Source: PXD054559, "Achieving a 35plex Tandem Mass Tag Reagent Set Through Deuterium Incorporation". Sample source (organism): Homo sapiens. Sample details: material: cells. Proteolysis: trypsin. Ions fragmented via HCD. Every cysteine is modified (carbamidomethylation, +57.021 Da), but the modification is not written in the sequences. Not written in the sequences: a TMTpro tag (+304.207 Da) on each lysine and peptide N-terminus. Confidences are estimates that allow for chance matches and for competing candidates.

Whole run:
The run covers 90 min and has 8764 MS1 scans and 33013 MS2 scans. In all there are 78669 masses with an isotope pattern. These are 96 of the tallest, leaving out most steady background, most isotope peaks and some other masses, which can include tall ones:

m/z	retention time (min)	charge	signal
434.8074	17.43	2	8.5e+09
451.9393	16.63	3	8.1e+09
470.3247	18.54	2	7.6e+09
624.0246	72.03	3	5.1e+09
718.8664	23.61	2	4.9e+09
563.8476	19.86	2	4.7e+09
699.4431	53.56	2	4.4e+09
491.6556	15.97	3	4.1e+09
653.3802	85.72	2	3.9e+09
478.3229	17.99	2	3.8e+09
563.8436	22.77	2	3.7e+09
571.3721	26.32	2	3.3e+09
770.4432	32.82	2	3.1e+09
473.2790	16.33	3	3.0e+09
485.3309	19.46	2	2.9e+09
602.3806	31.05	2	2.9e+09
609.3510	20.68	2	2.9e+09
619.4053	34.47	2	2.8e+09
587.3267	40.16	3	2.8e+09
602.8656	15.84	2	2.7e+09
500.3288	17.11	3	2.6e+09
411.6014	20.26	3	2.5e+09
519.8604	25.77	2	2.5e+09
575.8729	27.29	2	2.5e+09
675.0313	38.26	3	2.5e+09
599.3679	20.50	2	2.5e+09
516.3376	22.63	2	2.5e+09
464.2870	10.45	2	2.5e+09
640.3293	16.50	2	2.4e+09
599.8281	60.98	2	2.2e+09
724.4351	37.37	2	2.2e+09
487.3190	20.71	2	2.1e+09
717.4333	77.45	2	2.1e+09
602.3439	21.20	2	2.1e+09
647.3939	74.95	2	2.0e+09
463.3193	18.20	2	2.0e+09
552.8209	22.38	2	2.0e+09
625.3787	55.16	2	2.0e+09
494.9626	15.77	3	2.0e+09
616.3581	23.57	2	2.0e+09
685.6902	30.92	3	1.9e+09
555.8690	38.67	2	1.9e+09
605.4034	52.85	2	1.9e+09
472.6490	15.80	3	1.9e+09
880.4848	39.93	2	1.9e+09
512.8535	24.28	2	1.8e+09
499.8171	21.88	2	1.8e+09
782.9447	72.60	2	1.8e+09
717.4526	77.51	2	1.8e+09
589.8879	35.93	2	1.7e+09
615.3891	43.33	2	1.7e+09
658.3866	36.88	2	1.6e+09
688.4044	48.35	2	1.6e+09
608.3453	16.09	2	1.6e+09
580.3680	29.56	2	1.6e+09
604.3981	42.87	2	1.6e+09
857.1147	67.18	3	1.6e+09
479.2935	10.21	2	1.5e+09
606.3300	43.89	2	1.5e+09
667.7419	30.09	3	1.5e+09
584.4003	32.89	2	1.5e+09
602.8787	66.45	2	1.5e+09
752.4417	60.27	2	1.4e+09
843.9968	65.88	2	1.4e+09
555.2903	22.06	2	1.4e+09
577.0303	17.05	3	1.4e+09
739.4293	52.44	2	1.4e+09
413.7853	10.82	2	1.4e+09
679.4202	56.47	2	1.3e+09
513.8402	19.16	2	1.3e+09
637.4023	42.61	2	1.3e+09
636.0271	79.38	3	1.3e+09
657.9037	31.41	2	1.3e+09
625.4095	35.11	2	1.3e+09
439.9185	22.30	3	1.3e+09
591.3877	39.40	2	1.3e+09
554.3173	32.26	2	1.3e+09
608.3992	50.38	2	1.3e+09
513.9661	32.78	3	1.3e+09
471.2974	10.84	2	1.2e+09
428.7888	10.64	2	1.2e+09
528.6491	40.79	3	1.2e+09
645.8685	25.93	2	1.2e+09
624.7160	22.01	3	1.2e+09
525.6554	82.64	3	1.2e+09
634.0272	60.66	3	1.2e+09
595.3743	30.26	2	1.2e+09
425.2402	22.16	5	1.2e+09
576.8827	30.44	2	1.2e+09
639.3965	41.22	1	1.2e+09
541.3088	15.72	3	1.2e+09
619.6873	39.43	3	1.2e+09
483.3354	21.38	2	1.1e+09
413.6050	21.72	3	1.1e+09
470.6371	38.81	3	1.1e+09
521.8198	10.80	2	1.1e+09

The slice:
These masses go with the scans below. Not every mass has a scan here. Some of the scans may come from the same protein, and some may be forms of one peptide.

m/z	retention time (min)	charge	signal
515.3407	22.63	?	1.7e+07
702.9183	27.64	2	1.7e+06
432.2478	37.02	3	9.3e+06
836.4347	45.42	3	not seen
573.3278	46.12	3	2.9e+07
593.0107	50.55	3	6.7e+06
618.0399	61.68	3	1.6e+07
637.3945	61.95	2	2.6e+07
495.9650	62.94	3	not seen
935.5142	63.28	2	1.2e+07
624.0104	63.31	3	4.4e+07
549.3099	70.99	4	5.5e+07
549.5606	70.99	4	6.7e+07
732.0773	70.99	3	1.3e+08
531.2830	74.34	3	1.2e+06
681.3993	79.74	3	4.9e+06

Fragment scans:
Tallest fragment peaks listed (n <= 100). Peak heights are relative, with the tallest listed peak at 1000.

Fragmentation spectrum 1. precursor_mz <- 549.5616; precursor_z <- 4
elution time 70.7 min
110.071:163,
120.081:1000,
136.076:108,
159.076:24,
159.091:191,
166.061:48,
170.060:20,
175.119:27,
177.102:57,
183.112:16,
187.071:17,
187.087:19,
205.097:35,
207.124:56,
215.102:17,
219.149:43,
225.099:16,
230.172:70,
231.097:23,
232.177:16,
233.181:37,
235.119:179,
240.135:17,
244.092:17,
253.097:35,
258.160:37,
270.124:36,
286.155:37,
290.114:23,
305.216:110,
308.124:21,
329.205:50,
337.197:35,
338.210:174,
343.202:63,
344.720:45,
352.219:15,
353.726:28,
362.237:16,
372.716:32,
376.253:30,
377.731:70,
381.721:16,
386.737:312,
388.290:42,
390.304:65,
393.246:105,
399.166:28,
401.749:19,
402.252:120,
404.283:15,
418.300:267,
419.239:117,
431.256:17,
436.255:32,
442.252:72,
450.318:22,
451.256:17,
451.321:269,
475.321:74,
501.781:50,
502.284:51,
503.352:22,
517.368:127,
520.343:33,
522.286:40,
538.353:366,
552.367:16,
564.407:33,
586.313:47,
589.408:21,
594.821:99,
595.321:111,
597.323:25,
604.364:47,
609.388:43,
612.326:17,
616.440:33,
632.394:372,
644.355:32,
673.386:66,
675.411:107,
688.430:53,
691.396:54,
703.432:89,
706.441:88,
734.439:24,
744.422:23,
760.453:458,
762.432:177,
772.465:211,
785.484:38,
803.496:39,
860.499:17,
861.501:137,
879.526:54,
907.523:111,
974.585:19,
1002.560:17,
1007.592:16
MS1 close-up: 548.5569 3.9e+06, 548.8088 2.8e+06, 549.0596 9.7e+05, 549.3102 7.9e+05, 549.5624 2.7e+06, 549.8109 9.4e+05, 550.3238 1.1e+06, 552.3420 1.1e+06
Plausible peptides: {"LVDAGFVWTEPHSK as its M+1 isotope": 0.99}
Fragment annotation: 120.081: imm(F); 760.453: b(5); 632.394: b(3); 538.353: y(2); 386.737: y(4) 2+; 451.321: y(1); 418.300: b(1); 772.465: y(4); 159.091: imm(W); 235.119: int PH; 338.210: y(3) 2+; 110.071: imm(H); 517.368: b(2); 595.321: y(7) 2+ 13C; 907.523: b(6); 305.216: whole tag; 675.411: y(3); 594.821: y(7) 2+; 703.432: b(4); 442.252: y(5)-H2O 2+; 377.731: y(4)-H2O 2+; 390.304: a(1); 177.102: int GF-CO; 207.124: int PH-CO; 879.526: a(6); 502.284: y(6) 2+ 13C; 329.205: y(3)-H2O 2+; 501.781: y(6) 2+; 586.313: y(7)-NH3 2+; 286.155: int VW; 258.160: y(4) 3+; 205.097: int GF; 520.343: y(2)-H2O; 644.355: y(8) 2+; 159.076: int DA-CO; 231.097: int TE; 1002.560: y(6); 451.256: y(5) 2+; 244.092: int DAG; 215.102: int VD; 187.071: int DA; 225.099: int HS

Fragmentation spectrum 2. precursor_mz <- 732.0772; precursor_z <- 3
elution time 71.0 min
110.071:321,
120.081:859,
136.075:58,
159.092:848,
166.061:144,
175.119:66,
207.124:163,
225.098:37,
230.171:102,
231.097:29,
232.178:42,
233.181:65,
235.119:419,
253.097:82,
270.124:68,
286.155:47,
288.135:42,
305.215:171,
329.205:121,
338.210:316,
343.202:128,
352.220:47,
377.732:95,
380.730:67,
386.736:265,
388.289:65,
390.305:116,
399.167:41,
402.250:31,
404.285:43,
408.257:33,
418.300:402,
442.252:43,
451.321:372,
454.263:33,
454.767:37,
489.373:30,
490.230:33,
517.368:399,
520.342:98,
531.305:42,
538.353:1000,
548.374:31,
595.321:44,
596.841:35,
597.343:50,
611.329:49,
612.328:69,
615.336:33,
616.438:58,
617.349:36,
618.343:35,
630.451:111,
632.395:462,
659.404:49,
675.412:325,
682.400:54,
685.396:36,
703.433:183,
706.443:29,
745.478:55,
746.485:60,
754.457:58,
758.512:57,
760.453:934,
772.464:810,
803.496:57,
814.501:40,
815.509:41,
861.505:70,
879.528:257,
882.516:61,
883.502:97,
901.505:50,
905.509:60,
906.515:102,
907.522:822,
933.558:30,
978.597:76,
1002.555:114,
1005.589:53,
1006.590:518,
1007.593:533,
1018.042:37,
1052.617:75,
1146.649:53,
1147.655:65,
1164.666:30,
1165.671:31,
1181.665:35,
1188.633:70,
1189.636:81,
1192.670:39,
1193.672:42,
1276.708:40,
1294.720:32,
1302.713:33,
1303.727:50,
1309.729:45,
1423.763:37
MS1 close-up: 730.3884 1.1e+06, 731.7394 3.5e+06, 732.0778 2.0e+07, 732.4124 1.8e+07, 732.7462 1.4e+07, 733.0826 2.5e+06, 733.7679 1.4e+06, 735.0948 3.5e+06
Plausible peptides: {"LVDAGFVWTEPHSK": 0.99}
Fragment annotation: 538.353: y(2); 760.453: b(5); 120.081: imm(F); 159.092: imm(W); 907.522: b(6); 772.464: y(4); 1007.593: b(7) 13C; 1006.590: b(7); 632.395: b(3); 235.119: int PH; 418.300: b(1); 517.368: b(2); 451.321: y(1); 675.412: y(3); 110.071: imm(H); 338.210: y(3) 2+; 386.736: y(4) 2+; 879.528: a(6); 703.433: b(4); 305.215: whole tag; 207.124: int PH-CO; 329.205: y(3)-H2O 2+; 390.305: a(1); 1002.555: y(6); 520.342: y(2)-H2O; 883.502: y(5)-H2O; 377.732: y(4)-H2O 2+; 1189.636: y(7) 13C; 978.597: a(7); 1188.633: y(7); 270.124: int WT-H2O; 754.457: y(4)-H2O; 901.505: y(5); 286.155: int VW; 442.252: y(5)-H2O 2+; 288.135: int WT; 1193.672: b(8) 13C; 1192.670: b(8); 225.098: int HS; 489.373: a(2); 231.097: int TE

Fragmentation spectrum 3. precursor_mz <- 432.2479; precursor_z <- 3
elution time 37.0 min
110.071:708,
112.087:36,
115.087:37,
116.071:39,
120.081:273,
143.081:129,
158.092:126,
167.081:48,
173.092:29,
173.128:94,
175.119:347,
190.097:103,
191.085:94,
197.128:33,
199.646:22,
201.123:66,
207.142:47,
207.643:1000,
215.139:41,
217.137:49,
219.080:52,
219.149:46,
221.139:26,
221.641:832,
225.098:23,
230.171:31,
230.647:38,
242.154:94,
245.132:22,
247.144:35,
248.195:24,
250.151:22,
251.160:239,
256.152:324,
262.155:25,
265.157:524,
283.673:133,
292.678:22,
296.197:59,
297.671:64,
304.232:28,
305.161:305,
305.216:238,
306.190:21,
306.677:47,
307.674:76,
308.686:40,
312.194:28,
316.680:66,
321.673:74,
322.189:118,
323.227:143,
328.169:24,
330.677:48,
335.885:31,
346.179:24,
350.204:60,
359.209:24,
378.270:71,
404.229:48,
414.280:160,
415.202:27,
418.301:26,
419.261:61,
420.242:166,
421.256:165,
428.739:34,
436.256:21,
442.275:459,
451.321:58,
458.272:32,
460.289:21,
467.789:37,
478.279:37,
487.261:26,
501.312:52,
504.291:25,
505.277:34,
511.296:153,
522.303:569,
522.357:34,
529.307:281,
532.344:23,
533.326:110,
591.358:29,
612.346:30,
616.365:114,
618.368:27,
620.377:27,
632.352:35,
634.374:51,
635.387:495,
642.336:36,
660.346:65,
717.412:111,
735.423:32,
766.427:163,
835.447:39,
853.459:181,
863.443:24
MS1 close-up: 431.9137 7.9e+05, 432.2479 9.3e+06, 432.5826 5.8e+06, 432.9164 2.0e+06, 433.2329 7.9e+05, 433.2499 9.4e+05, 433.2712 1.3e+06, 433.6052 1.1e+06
Plausible peptides: {"HSMLTVFR": 0.99}
Fragment annotation: 221.641: b(1) 2+; 110.071: imm(H); 522.303: y(4); 265.157: b(2) 2+; 635.387: y(5); 442.275: b(1); 175.119: y(1); 256.152: b(2)-H2O 2+; 305.161: y(2)-NH3; 529.307: b(2); 120.081: imm(F); 305.216: whole tag; 853.459: y(7); 421.256: y(3); 766.427: y(6); 414.280: a(1); 511.296: b(2)-H2O; 158.092: y(1)-NH3; 322.189: y(2); 173.128: int TV-CO; 191.085: int SM-CO; 321.673: b(3)-H2O 2+; 201.123: int TV; 660.346: b(3); 219.080: int SM; 501.312: a(2); 217.137: int ML-CO; 404.229: y(3)-NH3; 330.677: b(3) 2+; 219.149: int VF-CO; 215.139: int LT; 835.447: y(7)-H2O; 642.336: b(3)-H2O; 112.087: imm(R-NH3); 247.144: int VF; 632.352: a(3); 505.277: y(4)-NH3; 428.739: b(5)-H2O 2+; 197.128: int LT-H2O; 618.368: y(5)-NH3; 504.291: y(4)-H2O; 346.179: int MLT; 328.169: int MLT-H2O; 245.132: int ML

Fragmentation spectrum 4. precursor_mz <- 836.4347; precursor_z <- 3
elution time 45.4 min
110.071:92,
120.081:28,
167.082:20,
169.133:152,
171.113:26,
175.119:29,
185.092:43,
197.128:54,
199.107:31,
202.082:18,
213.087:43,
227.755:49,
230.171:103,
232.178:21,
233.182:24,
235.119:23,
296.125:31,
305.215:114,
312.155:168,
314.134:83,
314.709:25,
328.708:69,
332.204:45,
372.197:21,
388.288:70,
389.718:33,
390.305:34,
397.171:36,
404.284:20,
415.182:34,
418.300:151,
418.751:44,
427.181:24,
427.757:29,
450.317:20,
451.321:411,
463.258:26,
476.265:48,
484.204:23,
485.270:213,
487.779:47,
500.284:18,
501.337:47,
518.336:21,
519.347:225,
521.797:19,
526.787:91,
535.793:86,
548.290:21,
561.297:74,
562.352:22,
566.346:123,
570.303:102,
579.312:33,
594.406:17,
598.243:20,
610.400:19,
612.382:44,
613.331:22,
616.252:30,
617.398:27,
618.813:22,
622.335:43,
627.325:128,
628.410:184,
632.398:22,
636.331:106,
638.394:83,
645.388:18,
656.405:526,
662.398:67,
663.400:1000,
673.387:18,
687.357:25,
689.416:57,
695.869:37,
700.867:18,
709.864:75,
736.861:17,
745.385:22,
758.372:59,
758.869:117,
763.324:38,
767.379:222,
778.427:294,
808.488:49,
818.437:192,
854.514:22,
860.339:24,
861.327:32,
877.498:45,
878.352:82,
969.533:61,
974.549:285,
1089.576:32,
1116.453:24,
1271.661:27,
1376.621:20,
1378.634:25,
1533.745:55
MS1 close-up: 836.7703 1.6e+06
Plausible peptides: {"ITHPTDTSNFDPVDPDK": 0.99}
Fragment annotation: 663.400: y(3); 656.405: b(3); 451.321: y(1); 778.427: y(4); 974.549: y(6); 519.347: b(2); 767.379: b(11) 2+; 485.270: b(6) 2+; 628.410: a(3); 312.155: int DPV; 169.133: int PV-CO; 418.300: b(1); 627.325: b(9)-H2O 2+; 566.346: y(2); 758.869: b(11)-NH3 2+; 305.215: whole tag; 636.331: b(9) 2+; 570.303: b(8)-H2O 2+; 110.071: imm(H); 526.787: b(7)-H2O 2+; 535.793: b(7) 2+; 638.394: b(3)-H2O; 314.134: int PTD; 709.864: b(10) 2+; 328.708: b(3) 2+; 969.533: b(6); 758.372: b(11)-H2O 2+; 1533.745: b(11); 197.128: int PV; 476.265: b(6)-H2O 2+; 487.779: y(6) 2+; 501.337: b(2)-H2O; 332.204: y(3) 2+; 877.498: y(5); 418.751: b(5)-H2O 2+; 213.087: int DP; 185.092: int DP-CO; 415.182: int PTDT; 390.305: a(1); 389.718: y(4) 2+; 579.312: b(8) 2+; 1089.576: y(7); 296.125: int PTD-H2O; 199.107: int PT; 427.757: b(5) 2+; 120.081: imm(F); 1271.661: b(9); 171.113: int PT-CO; 427.181: int DPVD; 235.119: int HP; 854.514: b(5); 645.388: y(3)-H2O; 202.082: int SN; 700.867: b(10)-H2O 2+

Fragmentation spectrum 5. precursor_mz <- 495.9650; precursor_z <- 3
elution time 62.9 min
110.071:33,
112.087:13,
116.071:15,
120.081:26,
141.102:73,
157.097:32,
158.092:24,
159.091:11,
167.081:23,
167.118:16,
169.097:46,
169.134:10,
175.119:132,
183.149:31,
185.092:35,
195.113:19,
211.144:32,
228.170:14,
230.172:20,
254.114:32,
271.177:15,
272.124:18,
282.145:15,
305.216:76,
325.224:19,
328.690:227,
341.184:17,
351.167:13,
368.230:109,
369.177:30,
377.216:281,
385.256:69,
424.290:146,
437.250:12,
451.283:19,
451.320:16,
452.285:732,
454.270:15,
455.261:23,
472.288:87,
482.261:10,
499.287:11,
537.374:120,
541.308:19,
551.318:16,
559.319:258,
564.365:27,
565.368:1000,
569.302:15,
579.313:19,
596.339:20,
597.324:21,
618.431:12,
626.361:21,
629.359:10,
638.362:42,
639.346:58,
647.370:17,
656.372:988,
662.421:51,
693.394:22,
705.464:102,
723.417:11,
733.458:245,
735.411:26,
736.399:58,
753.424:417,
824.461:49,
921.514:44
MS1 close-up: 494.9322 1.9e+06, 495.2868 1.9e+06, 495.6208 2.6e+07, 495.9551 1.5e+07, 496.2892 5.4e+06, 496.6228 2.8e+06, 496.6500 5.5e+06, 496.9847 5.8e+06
Plausible peptides: {"FIPAPPSSPLR": 0.99}
Fragment annotation: 565.368: b(2); 656.372: y(6); 452.285: b(1); 753.424: y(7); 377.216: y(7) 2+; 559.319: y(5); 733.458: b(4); 328.690: y(6) 2+; 424.290: a(1); 175.119: y(1); 537.374: a(2); 368.230: y(3)-NH3; 705.464: a(4); 472.288: y(4); 305.216: whole tag; 141.102: int PA-CO; 385.256: y(3); 736.399: y(7)-NH3; 639.346: y(6)-NH3; 662.421: b(3); 824.461: y(8); 169.097: int PA; 921.514: y(9); 638.362: y(6)-H2O; 185.092: int PS; 211.144: int IP; 254.114: int PSS-H2O; 157.097: int PS-CO; 183.149: int IP-CO; 369.177: int PPSS; 735.411: y(7)-H2O; 120.081: imm(F); 158.092: y(1)-NH3; 455.261: y(4)-NH3; 167.081: int PS-H2O; 195.113: int PP; 541.308: y(5)-H2O; 579.313: int PPSSPL; 272.124: int PSS; 167.118: int PP-CO; 282.145: int PPS; 271.177: y(2)-NH3; 112.087: imm(R-NH3); 482.261: int PSSPL

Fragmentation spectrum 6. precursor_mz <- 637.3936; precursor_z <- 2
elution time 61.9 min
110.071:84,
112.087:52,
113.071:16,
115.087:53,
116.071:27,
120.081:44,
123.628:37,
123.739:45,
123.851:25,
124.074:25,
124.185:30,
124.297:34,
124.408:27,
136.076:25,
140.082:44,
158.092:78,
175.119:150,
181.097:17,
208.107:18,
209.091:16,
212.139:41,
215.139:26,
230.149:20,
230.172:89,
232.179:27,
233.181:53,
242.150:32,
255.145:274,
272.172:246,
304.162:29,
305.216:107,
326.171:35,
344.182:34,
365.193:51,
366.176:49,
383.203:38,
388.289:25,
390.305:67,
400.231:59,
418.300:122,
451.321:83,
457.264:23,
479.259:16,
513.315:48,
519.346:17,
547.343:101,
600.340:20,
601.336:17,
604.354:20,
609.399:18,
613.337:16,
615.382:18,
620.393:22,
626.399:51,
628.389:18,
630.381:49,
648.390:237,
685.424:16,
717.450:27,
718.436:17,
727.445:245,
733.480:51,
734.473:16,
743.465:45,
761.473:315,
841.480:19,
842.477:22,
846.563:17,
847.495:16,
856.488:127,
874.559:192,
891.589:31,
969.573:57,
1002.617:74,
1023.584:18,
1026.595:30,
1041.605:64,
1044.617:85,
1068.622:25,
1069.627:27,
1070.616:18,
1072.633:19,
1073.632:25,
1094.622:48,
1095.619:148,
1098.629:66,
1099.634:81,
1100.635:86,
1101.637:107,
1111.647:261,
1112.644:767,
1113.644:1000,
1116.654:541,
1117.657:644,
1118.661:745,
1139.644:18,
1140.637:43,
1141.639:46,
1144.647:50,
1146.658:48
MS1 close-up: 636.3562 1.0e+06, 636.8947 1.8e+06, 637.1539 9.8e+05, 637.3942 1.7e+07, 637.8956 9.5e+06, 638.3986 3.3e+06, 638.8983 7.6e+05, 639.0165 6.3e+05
Plausible peptides: {"LETLLQPR": 0.99}
Fragment annotation: 761.473: b(4); 255.145: y(2)-NH3; 272.172: y(2); 727.445: y(6); 648.390: b(3); 874.559: b(5); 175.119: y(1); 856.488: y(7); 418.300: b(1); 305.216: whole tag; 547.343: b(2); 158.092: y(1)-NH3; 1002.617: b(6); 390.305: a(1); 400.231: y(3); 112.087: imm(R-NH3); 733.480: a(4); 626.399: y(5); 630.381: b(3)-H2O; 513.315: y(4); 743.465: b(4)-H2O; 383.203: y(3)-NH3; 326.171: int ETL-H2O; 344.182: int ETL; 457.264: int ETLL; 620.393: a(3); 628.389: p-H2O 2+; 846.563: a(5); 519.346: a(2)

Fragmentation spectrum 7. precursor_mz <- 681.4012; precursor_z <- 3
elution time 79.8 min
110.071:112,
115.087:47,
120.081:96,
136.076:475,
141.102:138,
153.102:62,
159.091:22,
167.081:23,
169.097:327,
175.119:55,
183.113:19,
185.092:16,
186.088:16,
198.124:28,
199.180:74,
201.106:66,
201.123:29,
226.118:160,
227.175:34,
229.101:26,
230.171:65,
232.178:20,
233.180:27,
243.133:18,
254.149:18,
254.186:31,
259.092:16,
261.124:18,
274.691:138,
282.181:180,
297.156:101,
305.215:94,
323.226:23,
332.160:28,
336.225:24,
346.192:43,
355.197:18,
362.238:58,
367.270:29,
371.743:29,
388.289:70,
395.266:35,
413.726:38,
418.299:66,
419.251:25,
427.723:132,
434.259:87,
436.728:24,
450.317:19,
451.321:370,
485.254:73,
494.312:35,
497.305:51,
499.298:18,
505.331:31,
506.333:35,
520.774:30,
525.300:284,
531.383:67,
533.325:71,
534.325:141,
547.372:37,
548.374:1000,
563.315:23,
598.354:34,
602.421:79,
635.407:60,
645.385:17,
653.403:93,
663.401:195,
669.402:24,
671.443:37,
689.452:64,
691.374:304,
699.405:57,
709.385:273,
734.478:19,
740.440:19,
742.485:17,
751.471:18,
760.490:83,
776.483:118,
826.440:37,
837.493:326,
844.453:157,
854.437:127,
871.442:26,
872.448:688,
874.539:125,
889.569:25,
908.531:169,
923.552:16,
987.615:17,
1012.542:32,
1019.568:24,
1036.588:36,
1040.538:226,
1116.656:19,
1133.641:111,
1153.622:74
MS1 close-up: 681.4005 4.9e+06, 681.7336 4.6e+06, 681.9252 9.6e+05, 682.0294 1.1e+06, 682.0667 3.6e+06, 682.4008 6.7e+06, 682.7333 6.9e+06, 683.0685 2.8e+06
Plausible peptides: {"GYPSYPALIIDPK": 0.99}
Fragment annotation: 548.374: y(2); 872.448: b(5); 136.076: imm(Y); 451.321: y(1); 169.097: int PA; 691.374: b(4)-H2O; 525.300: b(2); 709.385: b(4); 1040.538: b(7); 663.401: y(3); 282.181: int PAL; 844.453: a(5); 141.102: int PA-CO; 274.691: y(2) 2+; 854.437: b(5)-H2O; 776.483: y(4); 305.215: whole tag; 199.180: int LI-CO; 1153.622: b(8); 362.238: b(1); 497.305: a(2); 395.266: int PALI; 227.175: int LI; 1012.542: a(7); 332.160: int YPA; 889.569: y(5); 167.081: int PS-H2O; 261.124: int YP; 645.385: y(3)-H2O; 185.092: int PS

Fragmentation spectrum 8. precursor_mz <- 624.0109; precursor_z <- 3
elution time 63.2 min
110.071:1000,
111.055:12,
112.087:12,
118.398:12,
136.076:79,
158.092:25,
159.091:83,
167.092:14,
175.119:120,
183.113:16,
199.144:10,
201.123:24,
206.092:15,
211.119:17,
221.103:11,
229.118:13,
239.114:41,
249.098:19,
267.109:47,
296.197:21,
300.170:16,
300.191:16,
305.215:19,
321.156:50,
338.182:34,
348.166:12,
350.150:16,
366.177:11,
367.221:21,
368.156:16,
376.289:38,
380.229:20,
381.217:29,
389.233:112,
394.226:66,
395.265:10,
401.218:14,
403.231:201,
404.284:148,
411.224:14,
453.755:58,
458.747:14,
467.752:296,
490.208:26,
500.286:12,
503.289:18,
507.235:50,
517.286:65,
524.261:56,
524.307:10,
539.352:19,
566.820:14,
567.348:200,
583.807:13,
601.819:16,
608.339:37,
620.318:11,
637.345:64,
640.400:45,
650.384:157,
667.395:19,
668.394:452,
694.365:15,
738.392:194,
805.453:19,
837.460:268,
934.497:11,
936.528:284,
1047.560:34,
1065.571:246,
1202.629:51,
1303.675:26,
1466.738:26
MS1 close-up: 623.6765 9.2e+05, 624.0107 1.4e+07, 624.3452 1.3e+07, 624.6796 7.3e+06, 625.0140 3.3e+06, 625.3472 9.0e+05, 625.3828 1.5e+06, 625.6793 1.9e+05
Plausible peptides: {"VYTHEVVTLWYR": 0.99}
Fragment annotation: 110.071: imm(H); 668.394: b(3); 467.752: b(5) 2+; 936.528: y(7); 837.460: y(6); 1065.571: y(8); 403.231: b(4) 2+; 567.348: b(2); 738.392: y(5); 650.384: b(3)-H2O; 404.284: b(1); 175.119: y(1); 159.091: imm(W); 136.076: imm(Y); 394.226: b(4)-H2O 2+; 517.286: b(6) 2+; 637.345: y(4); 524.261: y(3); 1202.629: y(9); 321.156: y(2)-NH3; 507.235: y(3)-NH3; 267.109: int HE; 640.400: a(3); 239.114: int TH; 376.289: a(1); 608.339: b(8)-H2O 2+; 338.182: y(2); 1047.560: y(8)-H2O; 1466.738: y(11); 1303.675: y(10); 158.092: y(1)-NH3; 201.123: int VT; 305.215: whole tag; 805.453: b(4); 539.352: a(2); 249.098: int HE-H2O; 211.119: int TH-CO; 368.156: int THE; 183.113: int VT-H2O; 300.191: int VVT; 601.819: y(9) 2+; 300.170: int LW; 350.150: int WY; 566.820: b(7) 2+; 458.747: b(5)-H2O 2+; 401.218: int TLW; 229.118: int EV; 348.166: int HEV-H2O; 112.087: imm(R-NH3); 500.286: int VTLW; 934.497: b(5); 620.318: y(4)-NH3; 221.103: int TH-H2O; 366.177: int HEV; 199.144: int VV

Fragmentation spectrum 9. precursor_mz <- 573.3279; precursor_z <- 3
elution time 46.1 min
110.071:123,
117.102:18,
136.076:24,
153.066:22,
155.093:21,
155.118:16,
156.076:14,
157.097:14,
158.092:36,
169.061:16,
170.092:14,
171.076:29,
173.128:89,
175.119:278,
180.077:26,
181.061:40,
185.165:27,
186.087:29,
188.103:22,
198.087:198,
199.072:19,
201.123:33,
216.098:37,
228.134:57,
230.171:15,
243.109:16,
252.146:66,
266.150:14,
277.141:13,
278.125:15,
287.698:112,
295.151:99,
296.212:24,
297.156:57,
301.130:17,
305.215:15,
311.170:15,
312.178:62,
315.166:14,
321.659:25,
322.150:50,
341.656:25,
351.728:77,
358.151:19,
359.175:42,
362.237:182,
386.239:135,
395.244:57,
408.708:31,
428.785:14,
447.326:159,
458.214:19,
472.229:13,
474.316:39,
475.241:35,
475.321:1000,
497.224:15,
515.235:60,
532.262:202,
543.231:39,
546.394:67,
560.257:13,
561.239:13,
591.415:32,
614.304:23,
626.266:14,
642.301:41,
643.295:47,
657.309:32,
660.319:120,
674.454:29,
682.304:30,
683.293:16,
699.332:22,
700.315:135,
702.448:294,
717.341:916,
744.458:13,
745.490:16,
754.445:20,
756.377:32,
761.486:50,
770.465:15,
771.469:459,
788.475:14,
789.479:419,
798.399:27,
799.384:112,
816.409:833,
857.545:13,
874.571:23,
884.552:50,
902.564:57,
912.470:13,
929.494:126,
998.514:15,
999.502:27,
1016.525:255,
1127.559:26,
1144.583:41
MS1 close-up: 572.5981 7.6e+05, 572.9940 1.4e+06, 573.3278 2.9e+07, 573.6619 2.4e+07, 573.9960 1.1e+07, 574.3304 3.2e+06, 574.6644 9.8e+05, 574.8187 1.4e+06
Plausible peptides: {"GIVQSIVGQGYHR": 0.99}
Fragment annotation: 475.321: b(2); 717.341: y(6); 816.409: y(7); 771.469: b(5)-H2O; 789.479: b(5); 702.448: b(4); 175.119: y(1); 1016.525: y(9); 532.262: y(4); 198.087: int QS-H2O; 362.237: b(1); 447.326: a(2); 700.315: y(6)-NH3; 929.494: y(8); 110.071: imm(H); 660.319: y(5); 799.384: y(7)-NH3; 295.151: y(2)-NH3; 173.128: int SI-CO; 546.394: a(3); 312.178: y(2); 515.235: y(4)-NH3; 228.134: int VQ; 297.156: int VQS-H2O; 902.564: b(6); 761.486: a(5); 322.150: y(5)-NH3 2+; 884.552: b(6)-H2O; 643.295: y(5)-NH3; 359.175: y(6) 2+; 1144.583: y(10); 216.098: int QS; 158.092: y(1)-NH3; 475.241: y(3); 201.123: int SI; 408.708: y(7) 2+; 674.454: a(4); 186.087: int GQ; 999.502: y(9)-NH3; 1127.559: y(10)-NH3; 136.076: imm(Y); 874.571: a(6); 188.103: int QS-CO; 358.151: int GYH; 458.214: y(3)-NH3; 301.130: int YH; 243.109: int GQG; 305.215: whole tag; 998.514: y(9)-H2O; 315.166: int VQS; 157.097: int VG; 912.470: y(8)-NH3

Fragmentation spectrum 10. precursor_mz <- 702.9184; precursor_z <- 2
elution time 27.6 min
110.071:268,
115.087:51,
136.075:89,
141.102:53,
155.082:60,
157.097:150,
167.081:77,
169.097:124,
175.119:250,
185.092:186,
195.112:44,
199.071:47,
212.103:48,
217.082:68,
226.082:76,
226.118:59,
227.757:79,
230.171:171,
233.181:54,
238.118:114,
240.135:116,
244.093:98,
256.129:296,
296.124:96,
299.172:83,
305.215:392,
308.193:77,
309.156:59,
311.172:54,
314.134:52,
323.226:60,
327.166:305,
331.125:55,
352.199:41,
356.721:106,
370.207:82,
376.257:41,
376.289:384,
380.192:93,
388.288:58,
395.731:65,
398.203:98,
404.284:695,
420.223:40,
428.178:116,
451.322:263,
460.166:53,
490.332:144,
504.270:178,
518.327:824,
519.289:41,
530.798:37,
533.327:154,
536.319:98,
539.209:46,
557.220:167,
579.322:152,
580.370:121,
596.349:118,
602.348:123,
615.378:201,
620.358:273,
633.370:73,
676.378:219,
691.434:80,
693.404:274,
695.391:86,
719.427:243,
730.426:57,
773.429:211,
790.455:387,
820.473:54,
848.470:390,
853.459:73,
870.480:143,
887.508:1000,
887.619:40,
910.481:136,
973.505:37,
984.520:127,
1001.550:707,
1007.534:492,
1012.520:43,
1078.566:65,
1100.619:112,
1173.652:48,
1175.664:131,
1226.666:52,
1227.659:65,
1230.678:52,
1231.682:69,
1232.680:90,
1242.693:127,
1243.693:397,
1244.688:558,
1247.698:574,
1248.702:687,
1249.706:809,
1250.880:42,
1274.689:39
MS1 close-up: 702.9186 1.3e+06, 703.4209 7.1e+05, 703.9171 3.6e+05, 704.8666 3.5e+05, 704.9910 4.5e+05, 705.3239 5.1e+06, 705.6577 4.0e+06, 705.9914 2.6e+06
Plausible peptides: {"VNPPPPPQVR": 0.99}
Fragment annotation: 887.508: y(8); 518.327: b(2); 1001.550: y(9); 404.284: b(1); 305.215: whole tag; 790.455: y(7); 376.289: a(1); 693.404: y(6); 175.119: y(1); 676.378: y(6)-NH3; 773.429: y(7)-NH3; 615.378: b(3); 579.322: y(5)-NH3; 490.332: a(2); 870.480: y(8)-NH3; 984.520: y(9)-NH3; 596.349: y(5); 395.731: y(7) 2+; 309.156: int NPP; 519.289: int PPPQV; 420.223: int PPPQ

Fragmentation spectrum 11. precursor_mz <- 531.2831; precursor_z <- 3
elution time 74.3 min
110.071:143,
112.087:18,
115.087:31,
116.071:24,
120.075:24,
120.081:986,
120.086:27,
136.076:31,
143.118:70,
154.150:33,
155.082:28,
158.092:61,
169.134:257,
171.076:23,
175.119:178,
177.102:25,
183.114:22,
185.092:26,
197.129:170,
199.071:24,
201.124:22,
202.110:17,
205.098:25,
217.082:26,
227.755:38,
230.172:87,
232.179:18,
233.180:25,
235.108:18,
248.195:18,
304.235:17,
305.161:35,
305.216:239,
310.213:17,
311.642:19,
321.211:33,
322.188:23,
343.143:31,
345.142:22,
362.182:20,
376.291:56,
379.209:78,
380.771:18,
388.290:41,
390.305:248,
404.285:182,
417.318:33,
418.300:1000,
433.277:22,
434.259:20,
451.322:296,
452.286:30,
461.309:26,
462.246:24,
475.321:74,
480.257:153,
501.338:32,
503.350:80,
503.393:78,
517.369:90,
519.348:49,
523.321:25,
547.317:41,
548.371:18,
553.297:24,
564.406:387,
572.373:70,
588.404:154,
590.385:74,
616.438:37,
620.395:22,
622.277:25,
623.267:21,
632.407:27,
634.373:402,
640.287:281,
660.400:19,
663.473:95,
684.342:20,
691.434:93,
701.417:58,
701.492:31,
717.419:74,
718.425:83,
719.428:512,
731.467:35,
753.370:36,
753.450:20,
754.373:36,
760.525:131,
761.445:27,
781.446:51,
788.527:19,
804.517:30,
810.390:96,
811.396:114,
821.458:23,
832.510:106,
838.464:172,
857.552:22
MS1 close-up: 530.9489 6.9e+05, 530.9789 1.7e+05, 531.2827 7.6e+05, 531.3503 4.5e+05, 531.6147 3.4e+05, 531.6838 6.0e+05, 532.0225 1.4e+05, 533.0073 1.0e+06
Plausible peptides: {"LTDFGLCTGFR as its M+1 isotope": 0.99}
Fragment annotation: 418.300: b(1); 120.081: imm(F); 634.373: b(3); 640.287: y(5); 390.305: a(1); 305.216: whole tag; 175.119: y(1); 838.464: b(5); 480.257: y(4); 811.396: y(7) 13C; 810.390: y(7); 379.209: y(3); 158.092: y(1)-NH3; 781.446: b(4); 519.348: b(2); 754.373: y(6) 13C; 753.370: y(6); 305.161: y(2)-NH3; 501.338: b(2)-H2O; 217.082: int TD; 205.098: int FG; 622.277: y(5)-H2O; 177.102: int FG-CO; 199.071: int TD-H2O; 462.246: y(4)-H2O; 322.188: y(2); 362.182: y(3)-NH3; 753.450: a(4); 311.642: y(5)-H2O 2+; 112.087: imm(R-NH3)

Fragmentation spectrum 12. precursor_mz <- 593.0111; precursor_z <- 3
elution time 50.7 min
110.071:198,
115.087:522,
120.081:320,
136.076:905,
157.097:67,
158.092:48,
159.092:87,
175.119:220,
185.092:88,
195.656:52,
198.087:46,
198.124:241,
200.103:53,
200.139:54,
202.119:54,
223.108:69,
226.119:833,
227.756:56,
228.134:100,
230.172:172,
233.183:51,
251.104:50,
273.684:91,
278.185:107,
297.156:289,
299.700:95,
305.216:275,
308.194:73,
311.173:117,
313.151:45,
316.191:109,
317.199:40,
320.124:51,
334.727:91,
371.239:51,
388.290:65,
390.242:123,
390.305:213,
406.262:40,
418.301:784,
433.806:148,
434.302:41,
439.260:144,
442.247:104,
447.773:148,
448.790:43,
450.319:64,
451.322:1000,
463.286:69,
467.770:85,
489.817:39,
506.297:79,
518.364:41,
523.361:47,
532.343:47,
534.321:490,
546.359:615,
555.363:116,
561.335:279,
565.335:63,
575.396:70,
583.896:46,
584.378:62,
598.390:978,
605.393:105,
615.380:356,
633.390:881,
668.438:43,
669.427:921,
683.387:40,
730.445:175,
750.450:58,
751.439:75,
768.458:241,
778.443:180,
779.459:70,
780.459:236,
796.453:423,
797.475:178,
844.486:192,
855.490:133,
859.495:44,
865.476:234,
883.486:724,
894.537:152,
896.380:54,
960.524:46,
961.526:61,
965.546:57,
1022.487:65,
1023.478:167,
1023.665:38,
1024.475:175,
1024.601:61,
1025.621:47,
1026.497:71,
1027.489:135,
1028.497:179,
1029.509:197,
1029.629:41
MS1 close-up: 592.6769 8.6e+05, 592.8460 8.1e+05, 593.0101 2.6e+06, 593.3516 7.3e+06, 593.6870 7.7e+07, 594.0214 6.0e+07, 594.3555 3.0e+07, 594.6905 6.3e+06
Plausible peptides: {"IQSYSPQAFK": 0.99}
Fragment annotation: 451.322: y(1); 598.390: y(2); 669.427: y(3); 136.076: imm(Y); 633.390: b(3); 226.119: int PQ; 418.301: b(1); 883.486: b(5); 546.359: b(2); 796.453: b(4); 615.380: b(3)-H2O; 120.081: imm(F); 297.156: int PQA; 305.216: whole tag; 198.124: int PQ-CO; 768.458: a(4); 780.459: y(4)-NH3; 865.476: b(5)-H2O; 390.305: a(1); 778.443: b(4)-H2O; 894.537: y(5); 447.773: y(5) 2+; 439.260: y(5)-NH3 2+; 855.490: a(5); 605.393: a(3); 299.700: y(2) 2+; 185.092: int SP; 223.108: int SY-CO; 157.097: int SP-CO; 200.103: int QA; 251.104: int SY; 313.151: int SPQ; 518.364: a(2)

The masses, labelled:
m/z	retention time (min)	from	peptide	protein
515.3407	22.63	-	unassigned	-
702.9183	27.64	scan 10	VNPPPPPQVR	LATS1
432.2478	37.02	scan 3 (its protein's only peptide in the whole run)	HSMLTVFR	AGPAT1 (rests on one peptide)
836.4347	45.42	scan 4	ITHPTDTSNFDPVDPDK	LATS1
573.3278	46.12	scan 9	GIVQSIVGQGYHR	CNOT10
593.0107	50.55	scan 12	IQSYSPQAFK	LATS1
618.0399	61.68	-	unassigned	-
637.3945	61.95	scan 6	LETLLQPR	BRD1
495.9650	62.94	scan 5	FIPAPPSSPLR	CNOT10
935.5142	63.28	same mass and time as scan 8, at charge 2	VYTHEVVTLWYR	CDK1
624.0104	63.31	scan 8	VYTHEVVTLWYR	CDK1
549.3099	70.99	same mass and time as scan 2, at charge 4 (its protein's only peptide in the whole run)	LVDAGFVWTEPHSK	NMD3 (rests on one peptide)
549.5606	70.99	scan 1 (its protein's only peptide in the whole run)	LVDAGFVWTEPHSK as its M+1 isotope	NMD3 (rests on one peptide)
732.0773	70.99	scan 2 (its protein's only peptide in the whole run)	LVDAGFVWTEPHSK	NMD3 (rests on one peptide)
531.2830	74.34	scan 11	LTDFGLCTGFR as its M+1 isotope	LATS1 (or a close relative)
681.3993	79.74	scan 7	GYPSYPALIIDPK	BRD1 (or a close relative)

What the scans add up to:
- Scans 4, 10, 11 and 12: 4 peptides of Serine/threonine-protein kinase LATS1 (LATS1, O95835). These scans cover residues 234-243, 631-640, 844-854 and 1030-1046 of its 1130 residues. 1 of the peptides could also come from a close relative.
- Scans 5 and 9: 2 peptides of CCR4-NOT transcription complex subunit 10 (CNOT10, Q9H9A5). These scans cover residues 419-431 and 514-524 of its 744 residues.
- Scans 6 and 7: 2 peptides of Bromodomain-containing protein 1 (BRD1, O95696). These scans cover residues 791-798 and 939-951 of its 1058 residues. 1 of the peptides could also come from a close relative.